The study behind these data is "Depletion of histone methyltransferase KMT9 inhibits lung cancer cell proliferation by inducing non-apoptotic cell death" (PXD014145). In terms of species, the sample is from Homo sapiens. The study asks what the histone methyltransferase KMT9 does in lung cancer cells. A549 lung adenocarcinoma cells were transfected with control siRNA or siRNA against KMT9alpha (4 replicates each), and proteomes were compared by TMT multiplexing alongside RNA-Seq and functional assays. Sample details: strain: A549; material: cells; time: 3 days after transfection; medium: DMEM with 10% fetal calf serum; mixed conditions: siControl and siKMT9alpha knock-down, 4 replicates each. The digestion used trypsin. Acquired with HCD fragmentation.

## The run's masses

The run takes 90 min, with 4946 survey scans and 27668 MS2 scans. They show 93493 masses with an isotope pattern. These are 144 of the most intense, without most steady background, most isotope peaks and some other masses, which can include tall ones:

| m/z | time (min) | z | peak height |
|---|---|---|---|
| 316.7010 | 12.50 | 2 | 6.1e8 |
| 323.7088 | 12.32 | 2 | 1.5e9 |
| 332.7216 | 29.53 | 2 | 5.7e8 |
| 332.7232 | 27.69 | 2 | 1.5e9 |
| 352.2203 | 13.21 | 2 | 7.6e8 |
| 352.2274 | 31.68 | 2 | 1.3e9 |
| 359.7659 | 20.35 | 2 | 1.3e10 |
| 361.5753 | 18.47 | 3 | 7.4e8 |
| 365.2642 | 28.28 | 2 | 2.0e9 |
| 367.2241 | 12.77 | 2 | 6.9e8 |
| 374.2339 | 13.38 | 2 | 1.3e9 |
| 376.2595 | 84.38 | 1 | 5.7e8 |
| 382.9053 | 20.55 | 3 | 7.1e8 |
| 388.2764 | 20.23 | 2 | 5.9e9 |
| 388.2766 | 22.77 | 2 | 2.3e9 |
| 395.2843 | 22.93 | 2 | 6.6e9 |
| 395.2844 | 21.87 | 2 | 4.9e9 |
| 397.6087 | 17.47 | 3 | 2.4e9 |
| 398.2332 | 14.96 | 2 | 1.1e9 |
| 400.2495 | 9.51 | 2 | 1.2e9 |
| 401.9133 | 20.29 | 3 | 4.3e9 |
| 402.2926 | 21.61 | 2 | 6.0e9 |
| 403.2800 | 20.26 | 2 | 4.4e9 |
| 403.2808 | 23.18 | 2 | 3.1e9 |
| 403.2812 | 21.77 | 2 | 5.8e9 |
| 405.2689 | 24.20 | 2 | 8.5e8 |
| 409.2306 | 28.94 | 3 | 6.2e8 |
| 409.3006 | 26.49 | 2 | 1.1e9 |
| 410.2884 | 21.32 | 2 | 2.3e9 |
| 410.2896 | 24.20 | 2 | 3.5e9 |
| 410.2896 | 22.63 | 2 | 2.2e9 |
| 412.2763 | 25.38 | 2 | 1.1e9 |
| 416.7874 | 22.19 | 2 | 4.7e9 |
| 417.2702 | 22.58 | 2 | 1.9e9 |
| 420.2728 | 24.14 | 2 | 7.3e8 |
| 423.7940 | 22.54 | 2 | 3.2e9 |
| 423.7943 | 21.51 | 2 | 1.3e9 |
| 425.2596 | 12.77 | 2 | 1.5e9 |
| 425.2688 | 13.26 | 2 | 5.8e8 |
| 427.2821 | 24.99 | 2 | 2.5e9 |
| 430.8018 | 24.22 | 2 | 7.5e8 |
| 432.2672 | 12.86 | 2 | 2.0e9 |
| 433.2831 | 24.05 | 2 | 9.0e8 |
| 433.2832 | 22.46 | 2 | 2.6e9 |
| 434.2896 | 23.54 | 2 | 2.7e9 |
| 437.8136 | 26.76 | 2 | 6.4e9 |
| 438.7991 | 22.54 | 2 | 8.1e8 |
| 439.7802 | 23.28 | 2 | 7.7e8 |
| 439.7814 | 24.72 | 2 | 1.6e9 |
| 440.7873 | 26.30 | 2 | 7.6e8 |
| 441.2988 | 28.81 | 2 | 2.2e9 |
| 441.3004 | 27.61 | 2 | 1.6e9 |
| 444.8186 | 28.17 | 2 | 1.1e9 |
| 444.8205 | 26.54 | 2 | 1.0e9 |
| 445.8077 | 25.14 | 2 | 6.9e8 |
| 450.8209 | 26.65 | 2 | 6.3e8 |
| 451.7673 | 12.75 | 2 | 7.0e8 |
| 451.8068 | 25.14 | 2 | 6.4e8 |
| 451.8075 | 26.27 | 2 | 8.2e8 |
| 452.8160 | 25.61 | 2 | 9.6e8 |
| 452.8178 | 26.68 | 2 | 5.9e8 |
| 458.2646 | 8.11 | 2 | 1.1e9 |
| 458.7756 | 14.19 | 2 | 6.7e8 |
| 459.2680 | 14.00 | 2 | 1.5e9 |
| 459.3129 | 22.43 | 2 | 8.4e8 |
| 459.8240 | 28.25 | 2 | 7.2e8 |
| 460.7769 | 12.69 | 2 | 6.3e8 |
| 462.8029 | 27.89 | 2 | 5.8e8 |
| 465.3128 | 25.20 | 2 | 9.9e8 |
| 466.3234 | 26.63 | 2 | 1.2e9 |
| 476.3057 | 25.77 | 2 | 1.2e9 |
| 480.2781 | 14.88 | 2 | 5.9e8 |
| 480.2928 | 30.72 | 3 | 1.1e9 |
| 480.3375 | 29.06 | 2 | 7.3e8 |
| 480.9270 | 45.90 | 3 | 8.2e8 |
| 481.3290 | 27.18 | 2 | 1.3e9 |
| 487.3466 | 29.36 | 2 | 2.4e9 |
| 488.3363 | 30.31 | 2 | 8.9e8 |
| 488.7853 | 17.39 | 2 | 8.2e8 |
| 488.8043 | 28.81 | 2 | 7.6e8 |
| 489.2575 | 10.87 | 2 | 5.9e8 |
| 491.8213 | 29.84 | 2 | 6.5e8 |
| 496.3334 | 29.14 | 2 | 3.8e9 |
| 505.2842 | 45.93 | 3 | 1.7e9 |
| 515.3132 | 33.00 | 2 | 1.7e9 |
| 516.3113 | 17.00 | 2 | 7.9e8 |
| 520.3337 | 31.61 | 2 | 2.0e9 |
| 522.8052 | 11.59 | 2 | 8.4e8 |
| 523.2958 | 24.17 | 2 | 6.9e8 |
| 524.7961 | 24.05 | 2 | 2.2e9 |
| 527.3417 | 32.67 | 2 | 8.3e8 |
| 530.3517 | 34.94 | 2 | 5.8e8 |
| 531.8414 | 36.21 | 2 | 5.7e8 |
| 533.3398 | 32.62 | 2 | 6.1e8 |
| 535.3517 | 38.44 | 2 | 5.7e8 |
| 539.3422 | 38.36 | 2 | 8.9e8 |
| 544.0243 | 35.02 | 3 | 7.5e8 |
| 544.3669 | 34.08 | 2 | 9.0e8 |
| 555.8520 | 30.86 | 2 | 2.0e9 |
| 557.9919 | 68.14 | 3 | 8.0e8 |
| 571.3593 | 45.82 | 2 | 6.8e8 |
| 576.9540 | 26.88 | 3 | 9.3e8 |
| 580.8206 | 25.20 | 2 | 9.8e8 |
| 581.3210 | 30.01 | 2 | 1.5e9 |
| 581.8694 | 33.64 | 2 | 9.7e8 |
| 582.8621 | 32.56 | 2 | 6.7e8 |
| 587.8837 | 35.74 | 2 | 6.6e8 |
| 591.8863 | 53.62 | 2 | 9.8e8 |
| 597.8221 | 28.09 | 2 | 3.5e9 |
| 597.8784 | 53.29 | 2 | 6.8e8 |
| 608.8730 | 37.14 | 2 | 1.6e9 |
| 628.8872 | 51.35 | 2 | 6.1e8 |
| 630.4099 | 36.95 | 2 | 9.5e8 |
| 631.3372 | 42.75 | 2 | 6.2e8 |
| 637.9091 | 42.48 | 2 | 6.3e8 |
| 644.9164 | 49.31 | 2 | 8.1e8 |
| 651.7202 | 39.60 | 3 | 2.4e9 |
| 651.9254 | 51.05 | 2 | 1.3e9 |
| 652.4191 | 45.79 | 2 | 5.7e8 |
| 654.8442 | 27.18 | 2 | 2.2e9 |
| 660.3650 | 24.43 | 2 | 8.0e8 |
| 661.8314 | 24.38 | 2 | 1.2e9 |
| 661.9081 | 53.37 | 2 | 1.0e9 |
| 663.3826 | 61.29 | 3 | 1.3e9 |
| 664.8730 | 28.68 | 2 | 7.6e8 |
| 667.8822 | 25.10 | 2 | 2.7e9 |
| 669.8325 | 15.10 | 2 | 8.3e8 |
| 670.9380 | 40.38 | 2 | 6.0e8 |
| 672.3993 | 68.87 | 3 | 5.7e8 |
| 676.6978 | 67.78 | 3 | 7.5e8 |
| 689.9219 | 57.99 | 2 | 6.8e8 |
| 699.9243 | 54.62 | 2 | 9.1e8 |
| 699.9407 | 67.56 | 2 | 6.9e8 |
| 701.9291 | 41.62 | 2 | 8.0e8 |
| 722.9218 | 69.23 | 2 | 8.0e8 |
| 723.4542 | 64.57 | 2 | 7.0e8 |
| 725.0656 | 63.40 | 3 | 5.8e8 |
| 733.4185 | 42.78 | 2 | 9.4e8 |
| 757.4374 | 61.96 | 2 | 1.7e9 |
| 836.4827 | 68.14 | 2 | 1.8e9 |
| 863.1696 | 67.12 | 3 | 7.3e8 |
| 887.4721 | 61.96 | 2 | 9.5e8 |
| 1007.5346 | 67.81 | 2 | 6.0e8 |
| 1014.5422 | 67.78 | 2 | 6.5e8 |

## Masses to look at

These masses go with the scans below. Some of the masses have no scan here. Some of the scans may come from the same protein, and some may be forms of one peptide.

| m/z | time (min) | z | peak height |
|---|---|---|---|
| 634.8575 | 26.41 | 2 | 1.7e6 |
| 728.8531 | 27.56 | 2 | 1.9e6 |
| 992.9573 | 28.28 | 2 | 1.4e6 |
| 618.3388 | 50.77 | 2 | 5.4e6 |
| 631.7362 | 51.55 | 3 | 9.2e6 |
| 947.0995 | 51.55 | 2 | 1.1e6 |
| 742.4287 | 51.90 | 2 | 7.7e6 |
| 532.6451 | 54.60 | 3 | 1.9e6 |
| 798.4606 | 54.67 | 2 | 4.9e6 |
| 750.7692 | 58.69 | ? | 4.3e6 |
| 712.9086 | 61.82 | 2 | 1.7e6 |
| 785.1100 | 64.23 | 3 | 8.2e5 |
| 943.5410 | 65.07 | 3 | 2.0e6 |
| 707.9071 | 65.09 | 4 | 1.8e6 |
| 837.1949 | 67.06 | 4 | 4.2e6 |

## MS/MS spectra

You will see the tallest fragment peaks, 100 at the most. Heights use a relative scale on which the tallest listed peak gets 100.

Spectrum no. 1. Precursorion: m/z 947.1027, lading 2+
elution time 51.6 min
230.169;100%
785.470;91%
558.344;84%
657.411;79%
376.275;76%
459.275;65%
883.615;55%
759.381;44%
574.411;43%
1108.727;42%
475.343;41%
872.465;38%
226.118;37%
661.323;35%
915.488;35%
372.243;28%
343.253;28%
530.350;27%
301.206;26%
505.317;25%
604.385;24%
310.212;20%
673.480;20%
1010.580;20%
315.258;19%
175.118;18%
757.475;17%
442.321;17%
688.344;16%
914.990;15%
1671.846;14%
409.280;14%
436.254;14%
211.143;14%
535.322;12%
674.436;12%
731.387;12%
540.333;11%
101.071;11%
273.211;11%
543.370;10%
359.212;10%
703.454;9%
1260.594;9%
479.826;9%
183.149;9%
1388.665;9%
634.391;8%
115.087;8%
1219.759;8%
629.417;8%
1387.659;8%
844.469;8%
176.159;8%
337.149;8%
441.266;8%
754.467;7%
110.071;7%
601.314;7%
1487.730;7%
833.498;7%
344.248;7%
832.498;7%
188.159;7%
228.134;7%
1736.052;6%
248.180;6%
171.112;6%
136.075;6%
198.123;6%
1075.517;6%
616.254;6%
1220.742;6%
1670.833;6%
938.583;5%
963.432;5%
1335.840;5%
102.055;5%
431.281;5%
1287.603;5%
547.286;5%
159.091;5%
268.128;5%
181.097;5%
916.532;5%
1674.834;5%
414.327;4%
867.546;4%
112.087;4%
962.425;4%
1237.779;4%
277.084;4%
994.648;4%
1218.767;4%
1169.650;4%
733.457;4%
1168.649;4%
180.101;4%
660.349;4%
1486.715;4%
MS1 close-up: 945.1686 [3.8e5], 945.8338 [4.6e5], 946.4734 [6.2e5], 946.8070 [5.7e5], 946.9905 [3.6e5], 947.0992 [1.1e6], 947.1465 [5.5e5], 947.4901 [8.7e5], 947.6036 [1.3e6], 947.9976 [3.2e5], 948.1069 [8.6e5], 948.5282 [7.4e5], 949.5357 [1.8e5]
Leading candidate: [TMT6plex]-AASVVQPQPLVVVK[TMT6plex] [confident]
Source protein: Bromodomain-containing protein 4 (BRD4, O60885)
Annotation:
| m/z | ion |
|---|---|
| 376.275 | y1 |
| 475.343 | y2 |
| 574.411 | y3 |
| 673.480 | y4 |
| 883.615 | y6 |
| 1108.727 | y8 |
| 301.206 | b1 |
| 372.243 | b2 |
| 459.275 | b3 |
| 558.344 | b4 |
| 657.411 | b5 |
| 785.470 | b6 |
| 1010.580 | b8 |
| 994.648 | y7-NH3 |
| 1219.759 | y9-NH3 |
| 441.266 | b3-H2O |
| 540.333 | b4-H2O |
| 273.211 | a1 |
| 344.248 | a2 |
| 431.281 | a3 |
| 530.350 | a4 |
| 629.417 | a5 |
| 757.475 | a6 |
| 938.583 | precursor-NH3++ |
| 183.149 | int. PL-CO |
| 198.123 | int. QP-CO |
| 211.143 | int. PL |
| 226.118 | int. QP |
| 228.134 | int. VQ |
| 310.212 | int. PLV |
| 409.280 | int. PLVV |
| 436.254 | int. PQPL |
| 535.322 | int. PQPLV |
| 634.391 | int. PQPLVV |
| 101.071 | immonium Q |
| 230.169 | whole tag |

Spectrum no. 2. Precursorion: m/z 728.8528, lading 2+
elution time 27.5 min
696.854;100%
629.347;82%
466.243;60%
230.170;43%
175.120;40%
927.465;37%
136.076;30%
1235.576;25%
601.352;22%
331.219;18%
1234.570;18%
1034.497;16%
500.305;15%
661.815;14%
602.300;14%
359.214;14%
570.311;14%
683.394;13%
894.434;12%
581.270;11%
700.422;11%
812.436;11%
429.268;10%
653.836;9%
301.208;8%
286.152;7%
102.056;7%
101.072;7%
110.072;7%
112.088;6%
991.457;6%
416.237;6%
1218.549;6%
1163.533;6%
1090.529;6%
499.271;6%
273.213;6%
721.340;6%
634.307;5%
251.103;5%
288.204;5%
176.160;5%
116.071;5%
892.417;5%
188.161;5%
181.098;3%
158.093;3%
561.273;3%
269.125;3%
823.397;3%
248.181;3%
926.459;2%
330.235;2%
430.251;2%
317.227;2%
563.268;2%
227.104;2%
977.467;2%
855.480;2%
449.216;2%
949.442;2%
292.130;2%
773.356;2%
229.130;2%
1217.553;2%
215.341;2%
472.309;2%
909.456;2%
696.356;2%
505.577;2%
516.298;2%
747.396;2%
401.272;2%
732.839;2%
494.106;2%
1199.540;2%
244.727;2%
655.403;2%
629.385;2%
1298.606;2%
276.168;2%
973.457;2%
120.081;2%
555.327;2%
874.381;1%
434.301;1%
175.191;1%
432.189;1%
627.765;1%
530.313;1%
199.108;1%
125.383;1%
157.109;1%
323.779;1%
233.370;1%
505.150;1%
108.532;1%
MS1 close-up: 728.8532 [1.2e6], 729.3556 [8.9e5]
Leading candidate: [TMT6plex]-EGM[Oxidation]ALEDYQR [confident]
Source protein: mRNA export factor GLE1 (GLE1, Q53GS7)
Annotation:
| m/z | ion |
|---|---|
| 175.120 | y1 |
| 466.243 | y3 |
| 581.270 | y4 |
| 823.397 | y6 |
| 894.434 | y7 |
| 359.214 | b1 |
| 416.237 | b2 |
| 563.268 | b3 |
| 634.307 | b4 |
| 747.396 | b5 |
| 991.457 | b7 |
| 157.109 | y1-H2O |
| 158.093 | y1-NH3 |
| 286.152 | y2-NH3 |
| 449.216 | y3-NH3 |
| 977.467 | y8-CH4SO |
| 1034.497 | y9-CH4SO |
| 499.271 | b3-CH4SO |
| 570.311 | b4-CH4SO |
| 683.394 | b5-CH4SO |
| 812.436 | b6-CH4SO |
| 927.465 | b7-CH4SO |
| 973.457 | b7-H2O |
| 1090.529 | b8-CH4SO |
| 331.219 | a1 |
| 696.854 | precursor-CH4SO++ |
| 101.072 | immonium Q |
| 102.056 | immonium E |
| 112.088 | immonium R-NH3 |
| 136.076 | immonium Y |
| 230.170 | whole tag |

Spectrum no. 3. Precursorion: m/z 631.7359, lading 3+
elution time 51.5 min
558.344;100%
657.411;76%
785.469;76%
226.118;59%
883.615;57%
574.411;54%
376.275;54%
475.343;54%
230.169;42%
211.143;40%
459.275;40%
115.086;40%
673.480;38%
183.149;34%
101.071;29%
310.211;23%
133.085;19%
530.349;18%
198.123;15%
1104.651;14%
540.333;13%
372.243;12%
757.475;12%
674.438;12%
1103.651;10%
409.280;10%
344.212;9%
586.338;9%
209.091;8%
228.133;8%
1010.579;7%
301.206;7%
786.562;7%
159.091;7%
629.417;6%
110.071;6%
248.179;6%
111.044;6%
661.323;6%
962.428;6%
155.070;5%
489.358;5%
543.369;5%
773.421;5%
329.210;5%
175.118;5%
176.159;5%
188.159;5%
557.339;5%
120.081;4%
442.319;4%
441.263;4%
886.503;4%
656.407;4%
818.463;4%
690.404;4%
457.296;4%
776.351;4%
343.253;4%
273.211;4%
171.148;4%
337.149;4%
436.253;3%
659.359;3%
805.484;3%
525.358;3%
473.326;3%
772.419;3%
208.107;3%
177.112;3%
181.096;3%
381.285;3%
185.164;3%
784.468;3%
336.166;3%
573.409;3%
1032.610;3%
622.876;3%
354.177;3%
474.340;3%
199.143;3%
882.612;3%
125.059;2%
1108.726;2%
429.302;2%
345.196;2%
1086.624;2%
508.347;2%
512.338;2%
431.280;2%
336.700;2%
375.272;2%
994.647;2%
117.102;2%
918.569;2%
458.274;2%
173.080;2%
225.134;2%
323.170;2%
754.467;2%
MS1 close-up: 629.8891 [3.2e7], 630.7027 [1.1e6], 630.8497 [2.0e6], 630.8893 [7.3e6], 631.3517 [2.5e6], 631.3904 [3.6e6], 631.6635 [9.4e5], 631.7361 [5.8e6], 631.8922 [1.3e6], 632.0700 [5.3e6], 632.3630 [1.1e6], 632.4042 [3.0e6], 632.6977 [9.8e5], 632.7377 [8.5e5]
Same neutral mass as scan 1, in a different charge state and at about the same time. The peaks in common include scan 1's b6, b8, y1, y2, y3, y4, y6 and y8.
Leading candidate: [TMT6plex]-AASVVQPQPLVVVK[TMT6plex] [confident]
Source protein: Bromodomain-containing protein 4 (BRD4, O60885)
Annotation:
| m/z | ion |
|---|---|
| 376.275 | y1 |
| 475.343 | y2 |
| 574.411 | y3 |
| 673.480 | y4 |
| 786.562 | y5 |
| 883.615 | y6 |
| 1108.726 | y8 |
| 301.206 | b1 |
| 372.243 | b2 |
| 459.275 | b3 |
| 558.344 | b4 |
| 657.411 | b5 |
| 785.469 | b6 |
| 1010.579 | b8 |
| 994.647 | y7-NH3 |
| 441.263 | b3-H2O |
| 540.333 | b4-H2O |
| 273.211 | a1 |
| 431.280 | a3 |
| 530.349 | a4 |
| 629.417 | a5 |
| 757.475 | a6 |
| 171.148 | int. VV-CO |
| 183.149 | int. PL-CO |
| 198.123 | int. QP-CO |
| 199.143 | int. VV |
| 211.143 | int. PL |
| 226.118 | int. QP |
| 228.133 | int. VQ |
| 310.211 | int. PLV |
| 323.170 | int. PQP |
| 354.177 | int. QPQ |
| 409.280 | int. PLVV |
| 436.253 | int. PQPL |
| 508.347 | int. PLVVV |
| 101.071 | immonium Q |
| 230.169 | whole tag |
Likely co-fragmented peptide: [TMT6plex]-LVTM[Oxidation]QIWDTAGQER (3+, m/z 631.67): y1 175.118, b2 442.319, b3 543.369, y6 661.323, b4 690.404, y7 776.351, b5 818.463, y8 962.428

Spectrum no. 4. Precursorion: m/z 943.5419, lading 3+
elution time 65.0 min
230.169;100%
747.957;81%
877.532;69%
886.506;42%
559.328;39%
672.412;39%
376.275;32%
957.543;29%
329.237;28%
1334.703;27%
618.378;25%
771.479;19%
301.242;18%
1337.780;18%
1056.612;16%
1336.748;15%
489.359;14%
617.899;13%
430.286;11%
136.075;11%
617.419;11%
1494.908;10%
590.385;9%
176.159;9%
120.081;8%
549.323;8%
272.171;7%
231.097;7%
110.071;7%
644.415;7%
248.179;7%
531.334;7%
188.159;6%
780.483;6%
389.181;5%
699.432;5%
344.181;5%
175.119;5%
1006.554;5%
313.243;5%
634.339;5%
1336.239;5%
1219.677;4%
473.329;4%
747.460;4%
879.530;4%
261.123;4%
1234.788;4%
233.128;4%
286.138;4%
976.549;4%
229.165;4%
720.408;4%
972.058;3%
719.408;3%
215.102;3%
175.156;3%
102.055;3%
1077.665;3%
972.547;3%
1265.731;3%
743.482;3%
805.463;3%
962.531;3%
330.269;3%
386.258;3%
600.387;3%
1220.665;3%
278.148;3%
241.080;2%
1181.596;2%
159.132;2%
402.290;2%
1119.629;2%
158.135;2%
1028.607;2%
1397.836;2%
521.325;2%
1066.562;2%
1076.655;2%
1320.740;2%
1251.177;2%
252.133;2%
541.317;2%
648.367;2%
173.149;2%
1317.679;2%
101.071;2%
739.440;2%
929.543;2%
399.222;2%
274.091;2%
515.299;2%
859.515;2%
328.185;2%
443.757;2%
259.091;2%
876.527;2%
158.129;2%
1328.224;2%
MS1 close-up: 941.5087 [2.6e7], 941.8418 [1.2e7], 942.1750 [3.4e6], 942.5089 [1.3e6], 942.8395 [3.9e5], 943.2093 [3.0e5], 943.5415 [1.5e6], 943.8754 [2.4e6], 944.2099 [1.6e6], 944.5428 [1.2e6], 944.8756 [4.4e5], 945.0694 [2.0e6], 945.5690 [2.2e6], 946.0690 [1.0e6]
Leading candidate: [TMT6plex]-VTELVDAVYDPYK[TMT6plex]PYQLK[TMT6plex] [confident]
Source protein: Conserved oligomeric Golgi complex subunit 7 (COG7, P83436)
Annotation:
| m/z | ion |
|---|---|
| 376.275 | y1 |
| 489.359 | y2 |
| 617.419 | y3 |
| 780.483 | y4 |
| 877.532 | y5 |
| 1234.788 | y6 |
| 617.899 | y6++ |
| 699.432 | y7++ |
| 1494.908 | y8 |
| 747.957 | y8++ |
| 805.463 | y9++ |
| 972.058 | y12++ |
| 329.237 | b1 |
| 430.286 | b2 |
| 559.328 | b3 |
| 672.412 | b4 |
| 771.479 | b5 |
| 886.506 | b6 |
| 957.543 | b7 |
| 1056.612 | b8 |
| 1219.677 | b9 |
| 1334.703 | b10 |
| 976.549 | b13++ |
| 600.387 | y3-NH3 |
| 739.440 | y8-NH3++ |
| 541.317 | b3-H2O |
| 301.242 | a1 |
| 402.290 | a2 |
| 531.334 | a3 |
| 644.415 | a4 |
| 743.482 | a5 |
| 929.543 | a7 |
| 215.102 | int. VD |
| 231.097 | int. TE |
| 233.128 | int. PY-CO |
| 261.123 | int. PY |
| 286.138 | int. VDA |
| 328.185 | int. LVD |
| 344.181 | int. TEL |
| 389.181 | int. PYQ |
| 399.222 | int. LVDA |
| 521.325 | int. YK[TMT6plex] |
| 618.378 | int. PYK[TMT6plex] |
| 1006.554 | int. PYK[TMT6plex]PYQ |
| 101.071 | immonium Q |
| 102.055 | immonium E |
| 136.075 | immonium Y |
| 230.169 | whole tag |

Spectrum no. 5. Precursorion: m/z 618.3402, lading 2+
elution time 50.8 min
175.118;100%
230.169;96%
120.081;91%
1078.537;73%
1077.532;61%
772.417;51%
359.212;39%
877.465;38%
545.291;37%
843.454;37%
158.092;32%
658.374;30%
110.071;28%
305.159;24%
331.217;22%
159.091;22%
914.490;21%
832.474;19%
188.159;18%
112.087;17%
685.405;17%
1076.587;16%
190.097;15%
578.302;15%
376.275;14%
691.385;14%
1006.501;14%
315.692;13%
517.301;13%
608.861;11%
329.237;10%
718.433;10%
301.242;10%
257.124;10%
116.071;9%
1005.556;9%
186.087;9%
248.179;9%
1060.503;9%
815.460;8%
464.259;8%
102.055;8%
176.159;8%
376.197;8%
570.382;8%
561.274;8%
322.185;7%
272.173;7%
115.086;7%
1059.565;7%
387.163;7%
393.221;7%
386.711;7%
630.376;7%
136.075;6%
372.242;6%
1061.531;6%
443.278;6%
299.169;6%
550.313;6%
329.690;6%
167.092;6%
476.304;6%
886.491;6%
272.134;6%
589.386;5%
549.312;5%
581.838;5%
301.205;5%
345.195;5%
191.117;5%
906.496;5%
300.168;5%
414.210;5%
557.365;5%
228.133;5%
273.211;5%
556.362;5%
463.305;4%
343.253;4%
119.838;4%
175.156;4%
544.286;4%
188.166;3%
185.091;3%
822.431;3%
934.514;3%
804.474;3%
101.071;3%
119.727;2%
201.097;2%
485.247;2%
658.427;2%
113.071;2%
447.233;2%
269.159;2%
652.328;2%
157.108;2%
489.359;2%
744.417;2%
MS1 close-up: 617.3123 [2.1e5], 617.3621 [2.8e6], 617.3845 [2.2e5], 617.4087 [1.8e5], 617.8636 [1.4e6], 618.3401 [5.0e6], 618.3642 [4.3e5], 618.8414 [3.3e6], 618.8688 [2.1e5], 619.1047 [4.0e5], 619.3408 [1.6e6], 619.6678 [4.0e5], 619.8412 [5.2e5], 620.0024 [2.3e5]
Leading candidate: [TMT6plex]-EWINAAFR [confident]
Source protein: Conserved oligomeric Golgi complex subunit 7 (COG7, P83436)
Annotation:
| m/z | ion |
|---|---|
| 175.118 | y1 |
| 322.185 | y2 |
| 393.221 | y3 |
| 464.259 | y4 |
| 578.302 | y5 |
| 691.385 | y6 |
| 877.465 | y7 |
| 359.212 | b1 |
| 545.291 | b2 |
| 658.374 | b3 |
| 772.417 | b4 |
| 843.454 | b5 |
| 914.490 | b6 |
| 157.108 | y1-H2O |
| 158.092 | y1-NH3 |
| 305.159 | y2-NH3 |
| 376.197 | y3-NH3 |
| 447.233 | y4-NH3 |
| 561.274 | y5-NH3 |
| 331.217 | a1 |
| 630.376 | a3 |
| 744.417 | a4 |
| 815.460 | a5 |
| 886.491 | a6 |
| 186.087 | int. NA |
| 228.133 | int. IN |
| 257.124 | int. NAA |
| 272.173 | int. WI-CO |
| 299.169 | int. INA |
| 300.168 | int. WI |
| 414.210 | int. WIN |
| 485.247 | int. WINA |
| 102.055 | immonium E |
| 112.087 | immonium R-NH3 |
| 120.081 | immonium F |
| 159.091 | immonium W |
| 230.169 | whole tag |
Likely co-fragmented peptide: [TMT6plex]-AAALEFLNR (2+, m/z 617.36): b2 372.242, b3 443.278, y4 549.312, b4 556.362, b5 685.405, b6 832.474

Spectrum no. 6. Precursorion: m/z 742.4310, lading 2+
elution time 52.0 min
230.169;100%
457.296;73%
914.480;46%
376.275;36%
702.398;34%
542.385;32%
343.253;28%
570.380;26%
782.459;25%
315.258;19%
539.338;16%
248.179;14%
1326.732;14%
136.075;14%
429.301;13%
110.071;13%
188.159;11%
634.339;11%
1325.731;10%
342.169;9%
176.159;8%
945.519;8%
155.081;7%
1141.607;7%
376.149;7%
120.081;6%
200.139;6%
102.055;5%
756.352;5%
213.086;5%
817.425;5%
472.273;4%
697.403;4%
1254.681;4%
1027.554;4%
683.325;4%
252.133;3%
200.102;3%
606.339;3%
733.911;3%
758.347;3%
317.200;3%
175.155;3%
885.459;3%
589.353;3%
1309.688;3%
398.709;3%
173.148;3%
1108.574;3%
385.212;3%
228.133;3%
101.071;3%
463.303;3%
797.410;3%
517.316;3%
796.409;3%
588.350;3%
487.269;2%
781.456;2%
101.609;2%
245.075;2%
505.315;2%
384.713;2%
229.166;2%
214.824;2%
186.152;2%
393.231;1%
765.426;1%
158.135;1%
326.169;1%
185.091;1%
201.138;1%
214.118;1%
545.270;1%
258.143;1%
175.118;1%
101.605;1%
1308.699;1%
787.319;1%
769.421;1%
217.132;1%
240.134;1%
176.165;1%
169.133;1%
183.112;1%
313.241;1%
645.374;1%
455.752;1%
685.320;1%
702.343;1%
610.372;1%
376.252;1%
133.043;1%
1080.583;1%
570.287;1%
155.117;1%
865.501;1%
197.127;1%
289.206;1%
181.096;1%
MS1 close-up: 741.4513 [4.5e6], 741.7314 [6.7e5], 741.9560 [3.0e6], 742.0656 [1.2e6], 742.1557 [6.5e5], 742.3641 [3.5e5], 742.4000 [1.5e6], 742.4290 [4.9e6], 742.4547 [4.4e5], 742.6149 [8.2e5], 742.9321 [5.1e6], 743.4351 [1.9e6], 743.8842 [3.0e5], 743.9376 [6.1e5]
Leading candidate: [TMT6plex]-LNLPDYYK[TMT6plex] [confident]
Source protein: Bromodomain-containing protein 4 (BRD4, O60885)
Annotation:
| m/z | ion |
|---|---|
| 376.275 | y1 |
| 539.338 | y2 |
| 702.398 | y3 |
| 817.425 | y4 |
| 914.480 | y5 |
| 1027.554 | y6 |
| 1141.607 | y7 |
| 343.253 | b1 |
| 457.296 | b2 |
| 570.380 | b3 |
| 782.459 | b5 |
| 945.519 | b6 |
| 765.426 | b5-NH3 |
| 315.258 | a1 |
| 429.301 | a2 |
| 542.385 | a3 |
| 733.911 | precursor-NH3++ |
| 185.091 | int. PD-CO |
| 200.139 | int. NL-CO |
| 213.086 | int. PD |
| 228.133 | int. NL |
| 326.169 | int. LPD |
| 376.149 | int. PDY |
| 136.075 | immonium Y |
| 230.169 | whole tag |

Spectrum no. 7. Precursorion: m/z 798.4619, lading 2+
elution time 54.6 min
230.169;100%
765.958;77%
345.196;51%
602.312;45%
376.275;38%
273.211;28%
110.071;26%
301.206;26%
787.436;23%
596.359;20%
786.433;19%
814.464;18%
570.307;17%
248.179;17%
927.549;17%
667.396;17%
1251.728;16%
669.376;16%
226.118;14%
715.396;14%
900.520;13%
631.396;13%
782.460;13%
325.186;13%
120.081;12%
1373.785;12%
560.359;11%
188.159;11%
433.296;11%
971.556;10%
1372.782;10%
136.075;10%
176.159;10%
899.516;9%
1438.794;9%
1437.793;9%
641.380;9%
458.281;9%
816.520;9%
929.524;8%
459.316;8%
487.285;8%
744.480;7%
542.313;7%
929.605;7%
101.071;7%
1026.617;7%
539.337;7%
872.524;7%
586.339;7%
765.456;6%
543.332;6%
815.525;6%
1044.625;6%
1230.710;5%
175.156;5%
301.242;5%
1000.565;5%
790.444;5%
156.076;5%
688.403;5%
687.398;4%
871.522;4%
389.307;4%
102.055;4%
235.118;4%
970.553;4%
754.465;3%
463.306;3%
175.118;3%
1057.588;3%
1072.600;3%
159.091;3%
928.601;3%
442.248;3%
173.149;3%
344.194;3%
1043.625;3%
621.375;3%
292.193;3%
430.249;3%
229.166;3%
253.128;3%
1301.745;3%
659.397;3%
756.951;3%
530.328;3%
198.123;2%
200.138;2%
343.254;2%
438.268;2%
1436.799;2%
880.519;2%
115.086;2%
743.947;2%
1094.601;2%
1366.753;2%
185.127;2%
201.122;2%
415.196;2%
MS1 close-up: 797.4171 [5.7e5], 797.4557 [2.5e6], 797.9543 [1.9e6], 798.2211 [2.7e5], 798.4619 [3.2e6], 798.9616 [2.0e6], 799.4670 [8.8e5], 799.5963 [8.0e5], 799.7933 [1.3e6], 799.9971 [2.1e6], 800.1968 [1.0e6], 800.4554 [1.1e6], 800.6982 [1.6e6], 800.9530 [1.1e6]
Leading candidate: [TMT6plex]-DPQVLFAGYK[TMT6plex] [confident]
Source protein: DNA-directed RNA polymerase II subunit RPB11-b2 (POLR2J3, Q9H1A7) (or a close relative)
Annotation:
| m/z | ion |
|---|---|
| 376.275 | y1 |
| 539.337 | y2 |
| 596.359 | y3 |
| 667.396 | y4 |
| 814.464 | y5 |
| 927.549 | y6 |
| 1026.617 | y7 |
| 1251.728 | y9 |
| 345.196 | b1 |
| 442.248 | b2 |
| 570.307 | b3 |
| 669.376 | b4 |
| 782.460 | b5 |
| 929.524 | b6 |
| 1000.565 | b7 |
| 1057.588 | b8 |
| 542.313 | a3 |
| 641.380 | a4 |
| 754.465 | a5 |
| 325.186 | int. PQV |
| 438.268 | int. PQVL |
| 101.071 | immonium Q |
| 120.081 | immonium F |
| 136.075 | immonium Y |
| 230.169 | whole tag |

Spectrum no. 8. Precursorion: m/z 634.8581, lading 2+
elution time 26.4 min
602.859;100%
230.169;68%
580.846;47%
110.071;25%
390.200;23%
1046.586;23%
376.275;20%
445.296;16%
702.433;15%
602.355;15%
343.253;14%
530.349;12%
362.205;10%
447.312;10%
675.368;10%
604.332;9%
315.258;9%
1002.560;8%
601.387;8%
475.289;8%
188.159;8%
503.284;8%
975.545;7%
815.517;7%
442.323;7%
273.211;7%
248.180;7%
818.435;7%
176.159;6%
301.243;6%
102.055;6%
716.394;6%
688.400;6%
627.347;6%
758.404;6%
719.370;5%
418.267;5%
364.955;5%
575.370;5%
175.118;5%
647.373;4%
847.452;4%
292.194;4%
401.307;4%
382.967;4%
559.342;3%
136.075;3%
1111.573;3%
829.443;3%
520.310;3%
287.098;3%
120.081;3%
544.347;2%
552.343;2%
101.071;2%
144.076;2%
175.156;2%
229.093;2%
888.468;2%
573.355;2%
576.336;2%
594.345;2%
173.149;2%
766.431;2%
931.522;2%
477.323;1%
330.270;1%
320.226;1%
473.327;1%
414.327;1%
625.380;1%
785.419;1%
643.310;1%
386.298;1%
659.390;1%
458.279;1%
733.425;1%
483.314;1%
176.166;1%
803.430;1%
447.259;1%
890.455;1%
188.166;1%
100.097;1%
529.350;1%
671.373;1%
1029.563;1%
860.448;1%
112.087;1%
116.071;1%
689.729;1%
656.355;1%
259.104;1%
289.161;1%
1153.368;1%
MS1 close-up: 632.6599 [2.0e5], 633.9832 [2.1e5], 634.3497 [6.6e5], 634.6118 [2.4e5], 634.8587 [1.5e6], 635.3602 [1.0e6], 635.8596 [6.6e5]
Leading candidate: [TMT6plex]-C[Carbamidomethyl]ITAM[Oxidation]AK[TMT6plex] [confident]
Source protein: Paxillin (PXN, P49023)
Annotation:
| m/z | ion |
|---|---|
| 376.275 | y1 |
| 447.312 | y2 |
| 594.345 | y3 |
| 766.431 | y5 |
| 390.200 | b1 |
| 503.284 | b2 |
| 604.332 | b3 |
| 675.368 | b4 |
| 530.349 | y3-CH4SO |
| 601.387 | y4-CH4SO |
| 647.373 | y4-H2O |
| 702.433 | y5-CH4SO |
| 815.517 | y6-CH4SO |
| 758.404 | b5-CH4SO |
| 829.443 | b6-CH4SO |
| 362.205 | a1 |
| 475.289 | a2 |
| 576.336 | a3 |
| 602.859 | precursor-CH4SO++ |
| 230.169 | whole tag |

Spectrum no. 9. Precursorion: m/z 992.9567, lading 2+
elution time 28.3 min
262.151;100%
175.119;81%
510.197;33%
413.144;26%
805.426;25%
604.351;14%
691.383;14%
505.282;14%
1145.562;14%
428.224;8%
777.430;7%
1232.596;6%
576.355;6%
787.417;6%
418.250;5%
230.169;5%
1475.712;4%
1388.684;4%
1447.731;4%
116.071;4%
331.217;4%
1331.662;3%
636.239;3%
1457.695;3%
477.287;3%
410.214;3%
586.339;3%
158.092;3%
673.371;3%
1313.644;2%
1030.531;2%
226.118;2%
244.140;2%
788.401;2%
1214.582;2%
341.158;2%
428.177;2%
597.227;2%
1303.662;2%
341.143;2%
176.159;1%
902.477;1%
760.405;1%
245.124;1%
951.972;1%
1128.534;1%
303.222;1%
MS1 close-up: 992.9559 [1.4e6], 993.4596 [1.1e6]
Leading candidate: [TMT6plex]-TSSVSNPQDSVGSPC[Trioxidation]SR [probable]
Source protein: Paxillin (PXN, P49023)
Annotation:
| m/z | ion |
|---|---|
| 175.119 | y1 |
| 262.151 | y2 |
| 413.144 | y3 |
| 510.197 | y4 |
| 597.227 | y5 |
| 331.217 | b1 |
| 418.250 | b2 |
| 505.282 | b3 |
| 604.351 | b4 |
| 691.383 | b5 |
| 805.426 | b6 |
| 902.477 | b7 |
| 1030.531 | b8 |
| 1145.562 | b9 |
| 1232.596 | b10 |
| 1331.662 | b11 |
| 1388.684 | b12 |
| 1475.712 | b13 |
| 158.092 | y1-NH3 |
| 244.140 | y2-H2O |
| 245.124 | y2-NH3 |
| 636.239 | y6-H2O |
| 586.339 | b4-H2O |
| 673.371 | b5-H2O |
| 787.417 | b6-H2O |
| 788.401 | b6-NH3 |
| 1128.534 | b9-NH3 |
| 1214.582 | b10-H2O |
| 1313.644 | b11-H2O |
| 1457.695 | b13-H2O |
| 303.222 | a1 |
| 477.287 | a3 |
| 576.355 | a4 |
| 777.430 | a6 |
| 1303.662 | a11 |
| 226.118 | int. PQ |
| 341.143 | int. PQD |
| 428.177 | int. PQDS |
| 230.169 | whole tag |

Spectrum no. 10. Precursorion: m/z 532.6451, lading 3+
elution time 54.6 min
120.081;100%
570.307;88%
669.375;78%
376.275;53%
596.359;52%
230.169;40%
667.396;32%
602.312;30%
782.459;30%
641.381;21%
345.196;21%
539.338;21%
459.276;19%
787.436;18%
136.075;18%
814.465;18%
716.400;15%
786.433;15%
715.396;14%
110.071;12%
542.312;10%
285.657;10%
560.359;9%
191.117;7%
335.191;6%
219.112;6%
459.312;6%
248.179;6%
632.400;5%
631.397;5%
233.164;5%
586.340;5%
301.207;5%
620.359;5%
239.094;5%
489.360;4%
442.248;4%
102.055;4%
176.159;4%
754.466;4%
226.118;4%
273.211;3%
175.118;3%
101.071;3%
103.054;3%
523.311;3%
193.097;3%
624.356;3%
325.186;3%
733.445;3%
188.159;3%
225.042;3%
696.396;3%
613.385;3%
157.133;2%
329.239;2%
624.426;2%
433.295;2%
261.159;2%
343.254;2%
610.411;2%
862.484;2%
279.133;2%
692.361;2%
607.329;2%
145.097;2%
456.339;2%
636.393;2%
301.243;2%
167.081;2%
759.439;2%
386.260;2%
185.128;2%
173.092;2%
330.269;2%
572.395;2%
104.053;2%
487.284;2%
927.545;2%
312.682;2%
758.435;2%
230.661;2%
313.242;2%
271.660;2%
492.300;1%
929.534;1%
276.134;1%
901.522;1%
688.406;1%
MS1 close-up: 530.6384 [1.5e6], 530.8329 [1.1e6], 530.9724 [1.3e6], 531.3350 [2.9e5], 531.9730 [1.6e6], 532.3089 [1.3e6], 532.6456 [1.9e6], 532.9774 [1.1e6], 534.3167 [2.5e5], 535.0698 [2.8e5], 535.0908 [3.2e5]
The same neutral mass as scan 7, in a different charge state and at about the same time. Recurring here: that scan's b5, b6, y1, y2, y3, y4, y5 and y6.
Leading candidate: [TMT6plex]-DPQVLFAGYK[TMT6plex] [confident]
Source protein: DNA-directed RNA polymerase II subunit RPB11-b2 (POLR2J3, Q9H1A7) (or a close relative)
Annotation:
| m/z | ion |
|---|---|
| 376.275 | y1 |
| 539.338 | y2 |
| 596.359 | y3 |
| 667.396 | y4 |
| 814.465 | y5 |
| 927.545 | y6 |
| 345.196 | b1 |
| 442.248 | b2 |
| 570.307 | b3 |
| 669.375 | b4 |
| 782.459 | b5 |
| 929.534 | b6 |
| 542.312 | a3 |
| 641.381 | a4 |
| 754.466 | a5 |
| 191.117 | int. FA-CO |
| 219.112 | int. FA |
| 226.118 | int. PQ |
| 233.164 | int. LF-CO |
| 261.159 | int. LF |
| 276.134 | int. FAG |
| 325.186 | int. PQV |
| 101.071 | immonium Q |
| 120.081 | immonium F |
| 136.075 | immonium Y |
| 230.169 | whole tag |
Likely co-fragmented peptide: [TMT6plex]-AWDIAIATM[Oxidation]K[TMT6plex] (3+, m/z 531.97): b2 487.284, y2 523.311, b3 602.312, y3 624.356, b4 715.396, b5 786.433

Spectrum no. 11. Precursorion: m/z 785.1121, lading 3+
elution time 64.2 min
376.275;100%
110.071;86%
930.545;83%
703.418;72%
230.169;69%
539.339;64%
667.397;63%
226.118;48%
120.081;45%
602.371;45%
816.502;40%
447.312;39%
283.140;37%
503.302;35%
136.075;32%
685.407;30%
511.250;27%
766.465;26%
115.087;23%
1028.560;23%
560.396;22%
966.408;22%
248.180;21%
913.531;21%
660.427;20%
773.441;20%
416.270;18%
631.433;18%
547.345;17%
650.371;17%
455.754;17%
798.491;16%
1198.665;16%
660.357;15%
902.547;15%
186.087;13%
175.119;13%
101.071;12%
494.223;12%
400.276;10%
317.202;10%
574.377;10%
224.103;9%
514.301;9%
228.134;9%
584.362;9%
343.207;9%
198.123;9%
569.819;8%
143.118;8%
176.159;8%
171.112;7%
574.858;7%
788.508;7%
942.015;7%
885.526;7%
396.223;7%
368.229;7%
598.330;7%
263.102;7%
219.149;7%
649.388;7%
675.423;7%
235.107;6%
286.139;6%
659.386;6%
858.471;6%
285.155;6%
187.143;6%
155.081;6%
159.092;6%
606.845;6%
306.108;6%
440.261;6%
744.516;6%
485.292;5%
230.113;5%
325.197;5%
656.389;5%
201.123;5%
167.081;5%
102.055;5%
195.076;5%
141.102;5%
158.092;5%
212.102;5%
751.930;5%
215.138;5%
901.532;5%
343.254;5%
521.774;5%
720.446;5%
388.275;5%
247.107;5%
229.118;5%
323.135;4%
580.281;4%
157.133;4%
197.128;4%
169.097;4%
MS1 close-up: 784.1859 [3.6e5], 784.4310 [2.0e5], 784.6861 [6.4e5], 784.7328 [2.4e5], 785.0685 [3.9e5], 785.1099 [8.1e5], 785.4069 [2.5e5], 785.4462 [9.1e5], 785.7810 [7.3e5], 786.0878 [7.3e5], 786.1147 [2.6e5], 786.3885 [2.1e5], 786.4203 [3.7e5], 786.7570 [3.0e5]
Leading candidate: [TMT6plex]-SVSVTLNPQGLDFVQYK[TMT6plex] [confident]
Source protein: mRNA export factor GLE1 (GLE1, Q53GS7)
Annotation:
| m/z | ion |
|---|---|
| 376.275 | y1 |
| 539.339 | y2 |
| 667.397 | y3 |
| 766.465 | y4 |
| 913.531 | y5 |
| 1028.560 | y6 |
| 1198.665 | y8 |
| 317.202 | b1 |
| 416.270 | b2 |
| 503.302 | b3 |
| 602.371 | b4 |
| 703.418 | b5 |
| 816.502 | b6 |
| 930.545 | b7 |
| 649.388 | y3-H2O |
| 650.371 | y3-NH3 |
| 485.292 | b3-H2O |
| 584.362 | b4-H2O |
| 685.407 | b5-H2O |
| 798.491 | b6-H2O |
| 388.275 | a2 |
| 574.377 | a4 |
| 675.423 | a5 |
| 788.508 | a6 |
| 902.547 | a7 |
| 143.118 | int. GL-CO |
| 158.092 | int. QG-CO |
| 171.112 | int. GL |
| 186.087 | int. QG |
| 187.143 | int. TL-CO |
| 197.128 | int. TL-H2O |
| 198.123 | int. PQ-CO |
| 201.123 | int. VT |
| 212.102 | int. NP |
| 215.138 | int. TL |
| 226.118 | int. PQ |
| 228.134 | int. LN |
| 229.118 | int. LD |
| 235.107 | int. DF-CO |
| 263.102 | int. DF |
| 283.140 | int. PQG |
| 286.139 | int. GLD |
| 396.223 | int. PQGL |
| 511.250 | int. PQGLD |
| 101.071 | immonium Q |
| 120.081 | immonium F |
| 136.075 | immonium Y |
| 230.169 | whole tag |

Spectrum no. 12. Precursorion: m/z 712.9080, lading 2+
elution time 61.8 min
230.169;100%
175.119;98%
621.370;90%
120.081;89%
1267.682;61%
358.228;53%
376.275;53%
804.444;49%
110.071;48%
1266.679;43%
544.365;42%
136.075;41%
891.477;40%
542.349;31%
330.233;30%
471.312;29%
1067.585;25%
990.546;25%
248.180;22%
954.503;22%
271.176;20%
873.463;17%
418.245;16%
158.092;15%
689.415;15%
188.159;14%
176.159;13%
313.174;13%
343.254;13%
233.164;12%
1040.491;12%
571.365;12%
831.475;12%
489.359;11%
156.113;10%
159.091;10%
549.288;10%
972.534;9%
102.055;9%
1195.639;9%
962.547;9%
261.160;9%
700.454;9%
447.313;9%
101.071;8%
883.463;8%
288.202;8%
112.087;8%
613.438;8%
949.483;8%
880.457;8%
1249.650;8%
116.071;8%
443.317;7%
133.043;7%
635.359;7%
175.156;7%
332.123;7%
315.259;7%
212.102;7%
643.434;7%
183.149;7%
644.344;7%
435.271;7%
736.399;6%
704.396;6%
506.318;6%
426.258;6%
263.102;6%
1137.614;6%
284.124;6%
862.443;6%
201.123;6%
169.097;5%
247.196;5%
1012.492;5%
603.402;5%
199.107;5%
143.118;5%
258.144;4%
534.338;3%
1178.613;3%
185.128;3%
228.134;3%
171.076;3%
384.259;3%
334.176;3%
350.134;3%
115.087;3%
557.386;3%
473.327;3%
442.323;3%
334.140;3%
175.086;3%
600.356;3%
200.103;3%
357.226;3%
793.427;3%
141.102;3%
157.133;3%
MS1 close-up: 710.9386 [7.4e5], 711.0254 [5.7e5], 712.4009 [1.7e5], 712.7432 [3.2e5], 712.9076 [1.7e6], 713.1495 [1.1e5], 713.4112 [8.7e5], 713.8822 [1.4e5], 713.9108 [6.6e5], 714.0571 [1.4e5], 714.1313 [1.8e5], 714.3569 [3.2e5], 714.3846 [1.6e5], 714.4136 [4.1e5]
Leading candidate: [TMT6plex]-QLAFDSVFLR [confident]
Source protein: Conserved oligomeric Golgi complex subunit 7 (COG7, P83436)
Annotation:
| m/z | ion |
|---|---|
| 175.119 | y1 |
| 288.202 | y2 |
| 435.271 | y3 |
| 534.338 | y4 |
| 621.370 | y5 |
| 736.399 | y6 |
| 883.463 | y7 |
| 954.503 | y8 |
| 1067.585 | y9 |
| 358.228 | b1 |
| 471.312 | b2 |
| 542.349 | b3 |
| 689.415 | b4 |
| 804.444 | b5 |
| 891.477 | b6 |
| 990.546 | b7 |
| 1137.614 | b8 |
| 158.092 | y1-NH3 |
| 271.176 | y2-NH3 |
| 418.245 | y3-NH3 |
| 873.463 | b6-H2O |
| 972.534 | b7-H2O |
| 330.233 | a1 |
| 443.317 | a2 |
| 962.547 | a7 |
| 704.396 | precursor-NH3++ |
| 157.133 | int. LA-CO |
| 185.128 | int. LA |
| 233.164 | int. FL-CO |
| 261.160 | int. FL |
| 263.102 | int. FD |
| 332.123 | int. FDS-H2O |
| 334.140 | int. AFD |
| 334.176 | int. SVF |
| 350.134 | int. FDS |
| 101.071 | immonium Q |
| 112.087 | immonium R-NH3 |
| 120.081 | immonium F |
| 230.169 | whole tag |

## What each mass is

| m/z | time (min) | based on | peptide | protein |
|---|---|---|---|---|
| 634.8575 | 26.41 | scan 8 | [TMT6plex]-C[Carbamidomethyl]ITAM[Oxidation]AK[TMT6plex] | PXN |
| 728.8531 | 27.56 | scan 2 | [TMT6plex]-EGM[Oxidation]ALEDYQR | GLE1 |
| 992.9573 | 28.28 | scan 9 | [TMT6plex]-TSSVSNPQDSVGSPC[Trioxidation]SR | PXN |
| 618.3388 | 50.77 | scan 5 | [TMT6plex]-EWINAAFR | COG7 |
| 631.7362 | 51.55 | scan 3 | [TMT6plex]-AASVVQPQPLVVVK[TMT6plex] | BRD4 |
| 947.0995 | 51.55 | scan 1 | [TMT6plex]-AASVVQPQPLVVVK[TMT6plex] | BRD4 |
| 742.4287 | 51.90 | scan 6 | [TMT6plex]-LNLPDYYK[TMT6plex] | BRD4 |
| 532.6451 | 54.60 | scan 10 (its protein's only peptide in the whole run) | [TMT6plex]-DPQVLFAGYK[TMT6plex] | POLR2J3 (or a close relative) (rests on one peptide) |
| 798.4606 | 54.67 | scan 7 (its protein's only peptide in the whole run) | [TMT6plex]-DPQVLFAGYK[TMT6plex] | POLR2J3 (or a close relative) (rests on one peptide) |
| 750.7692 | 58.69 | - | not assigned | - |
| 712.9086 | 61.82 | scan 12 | [TMT6plex]-QLAFDSVFLR | COG7 |
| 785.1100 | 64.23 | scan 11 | [TMT6plex]-SVSVTLNPQGLDFVQYK[TMT6plex] | GLE1 |
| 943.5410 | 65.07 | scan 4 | [TMT6plex]-VTELVDAVYDPYK[TMT6plex]PYQLK[TMT6plex] | COG7 |
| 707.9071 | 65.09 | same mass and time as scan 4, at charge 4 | [TMT6plex]-VTELVDAVYDPYK[TMT6plex]PYQLK[TMT6plex] | COG7 |
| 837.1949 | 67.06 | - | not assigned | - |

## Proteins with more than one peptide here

- Scans 1, 3 and 6: 2 peptides of Bromodomain-containing protein 4 (BRD4, O60885). These scans cover residues 92-99 and 1098-1111 of its 1362 residues.
- Scans 2 and 11: 2 peptides of mRNA export factor GLE1 (GLE1, Q53GS7). These scans cover residues 463-479 and 540-549 of its 698 residues.
- Scans 4, 5 and 12: 3 peptides of Conserved oligomeric Golgi complex subunit 7 (COG7, P83436). These scans cover residues 15-22, 344-361 and 580-589 of its 770 residues.
- Scans 8 and 9: 2 peptides of Paxillin (PXN, P49023). These scans cover residues 94-110 and 546-552 of its 591 residues.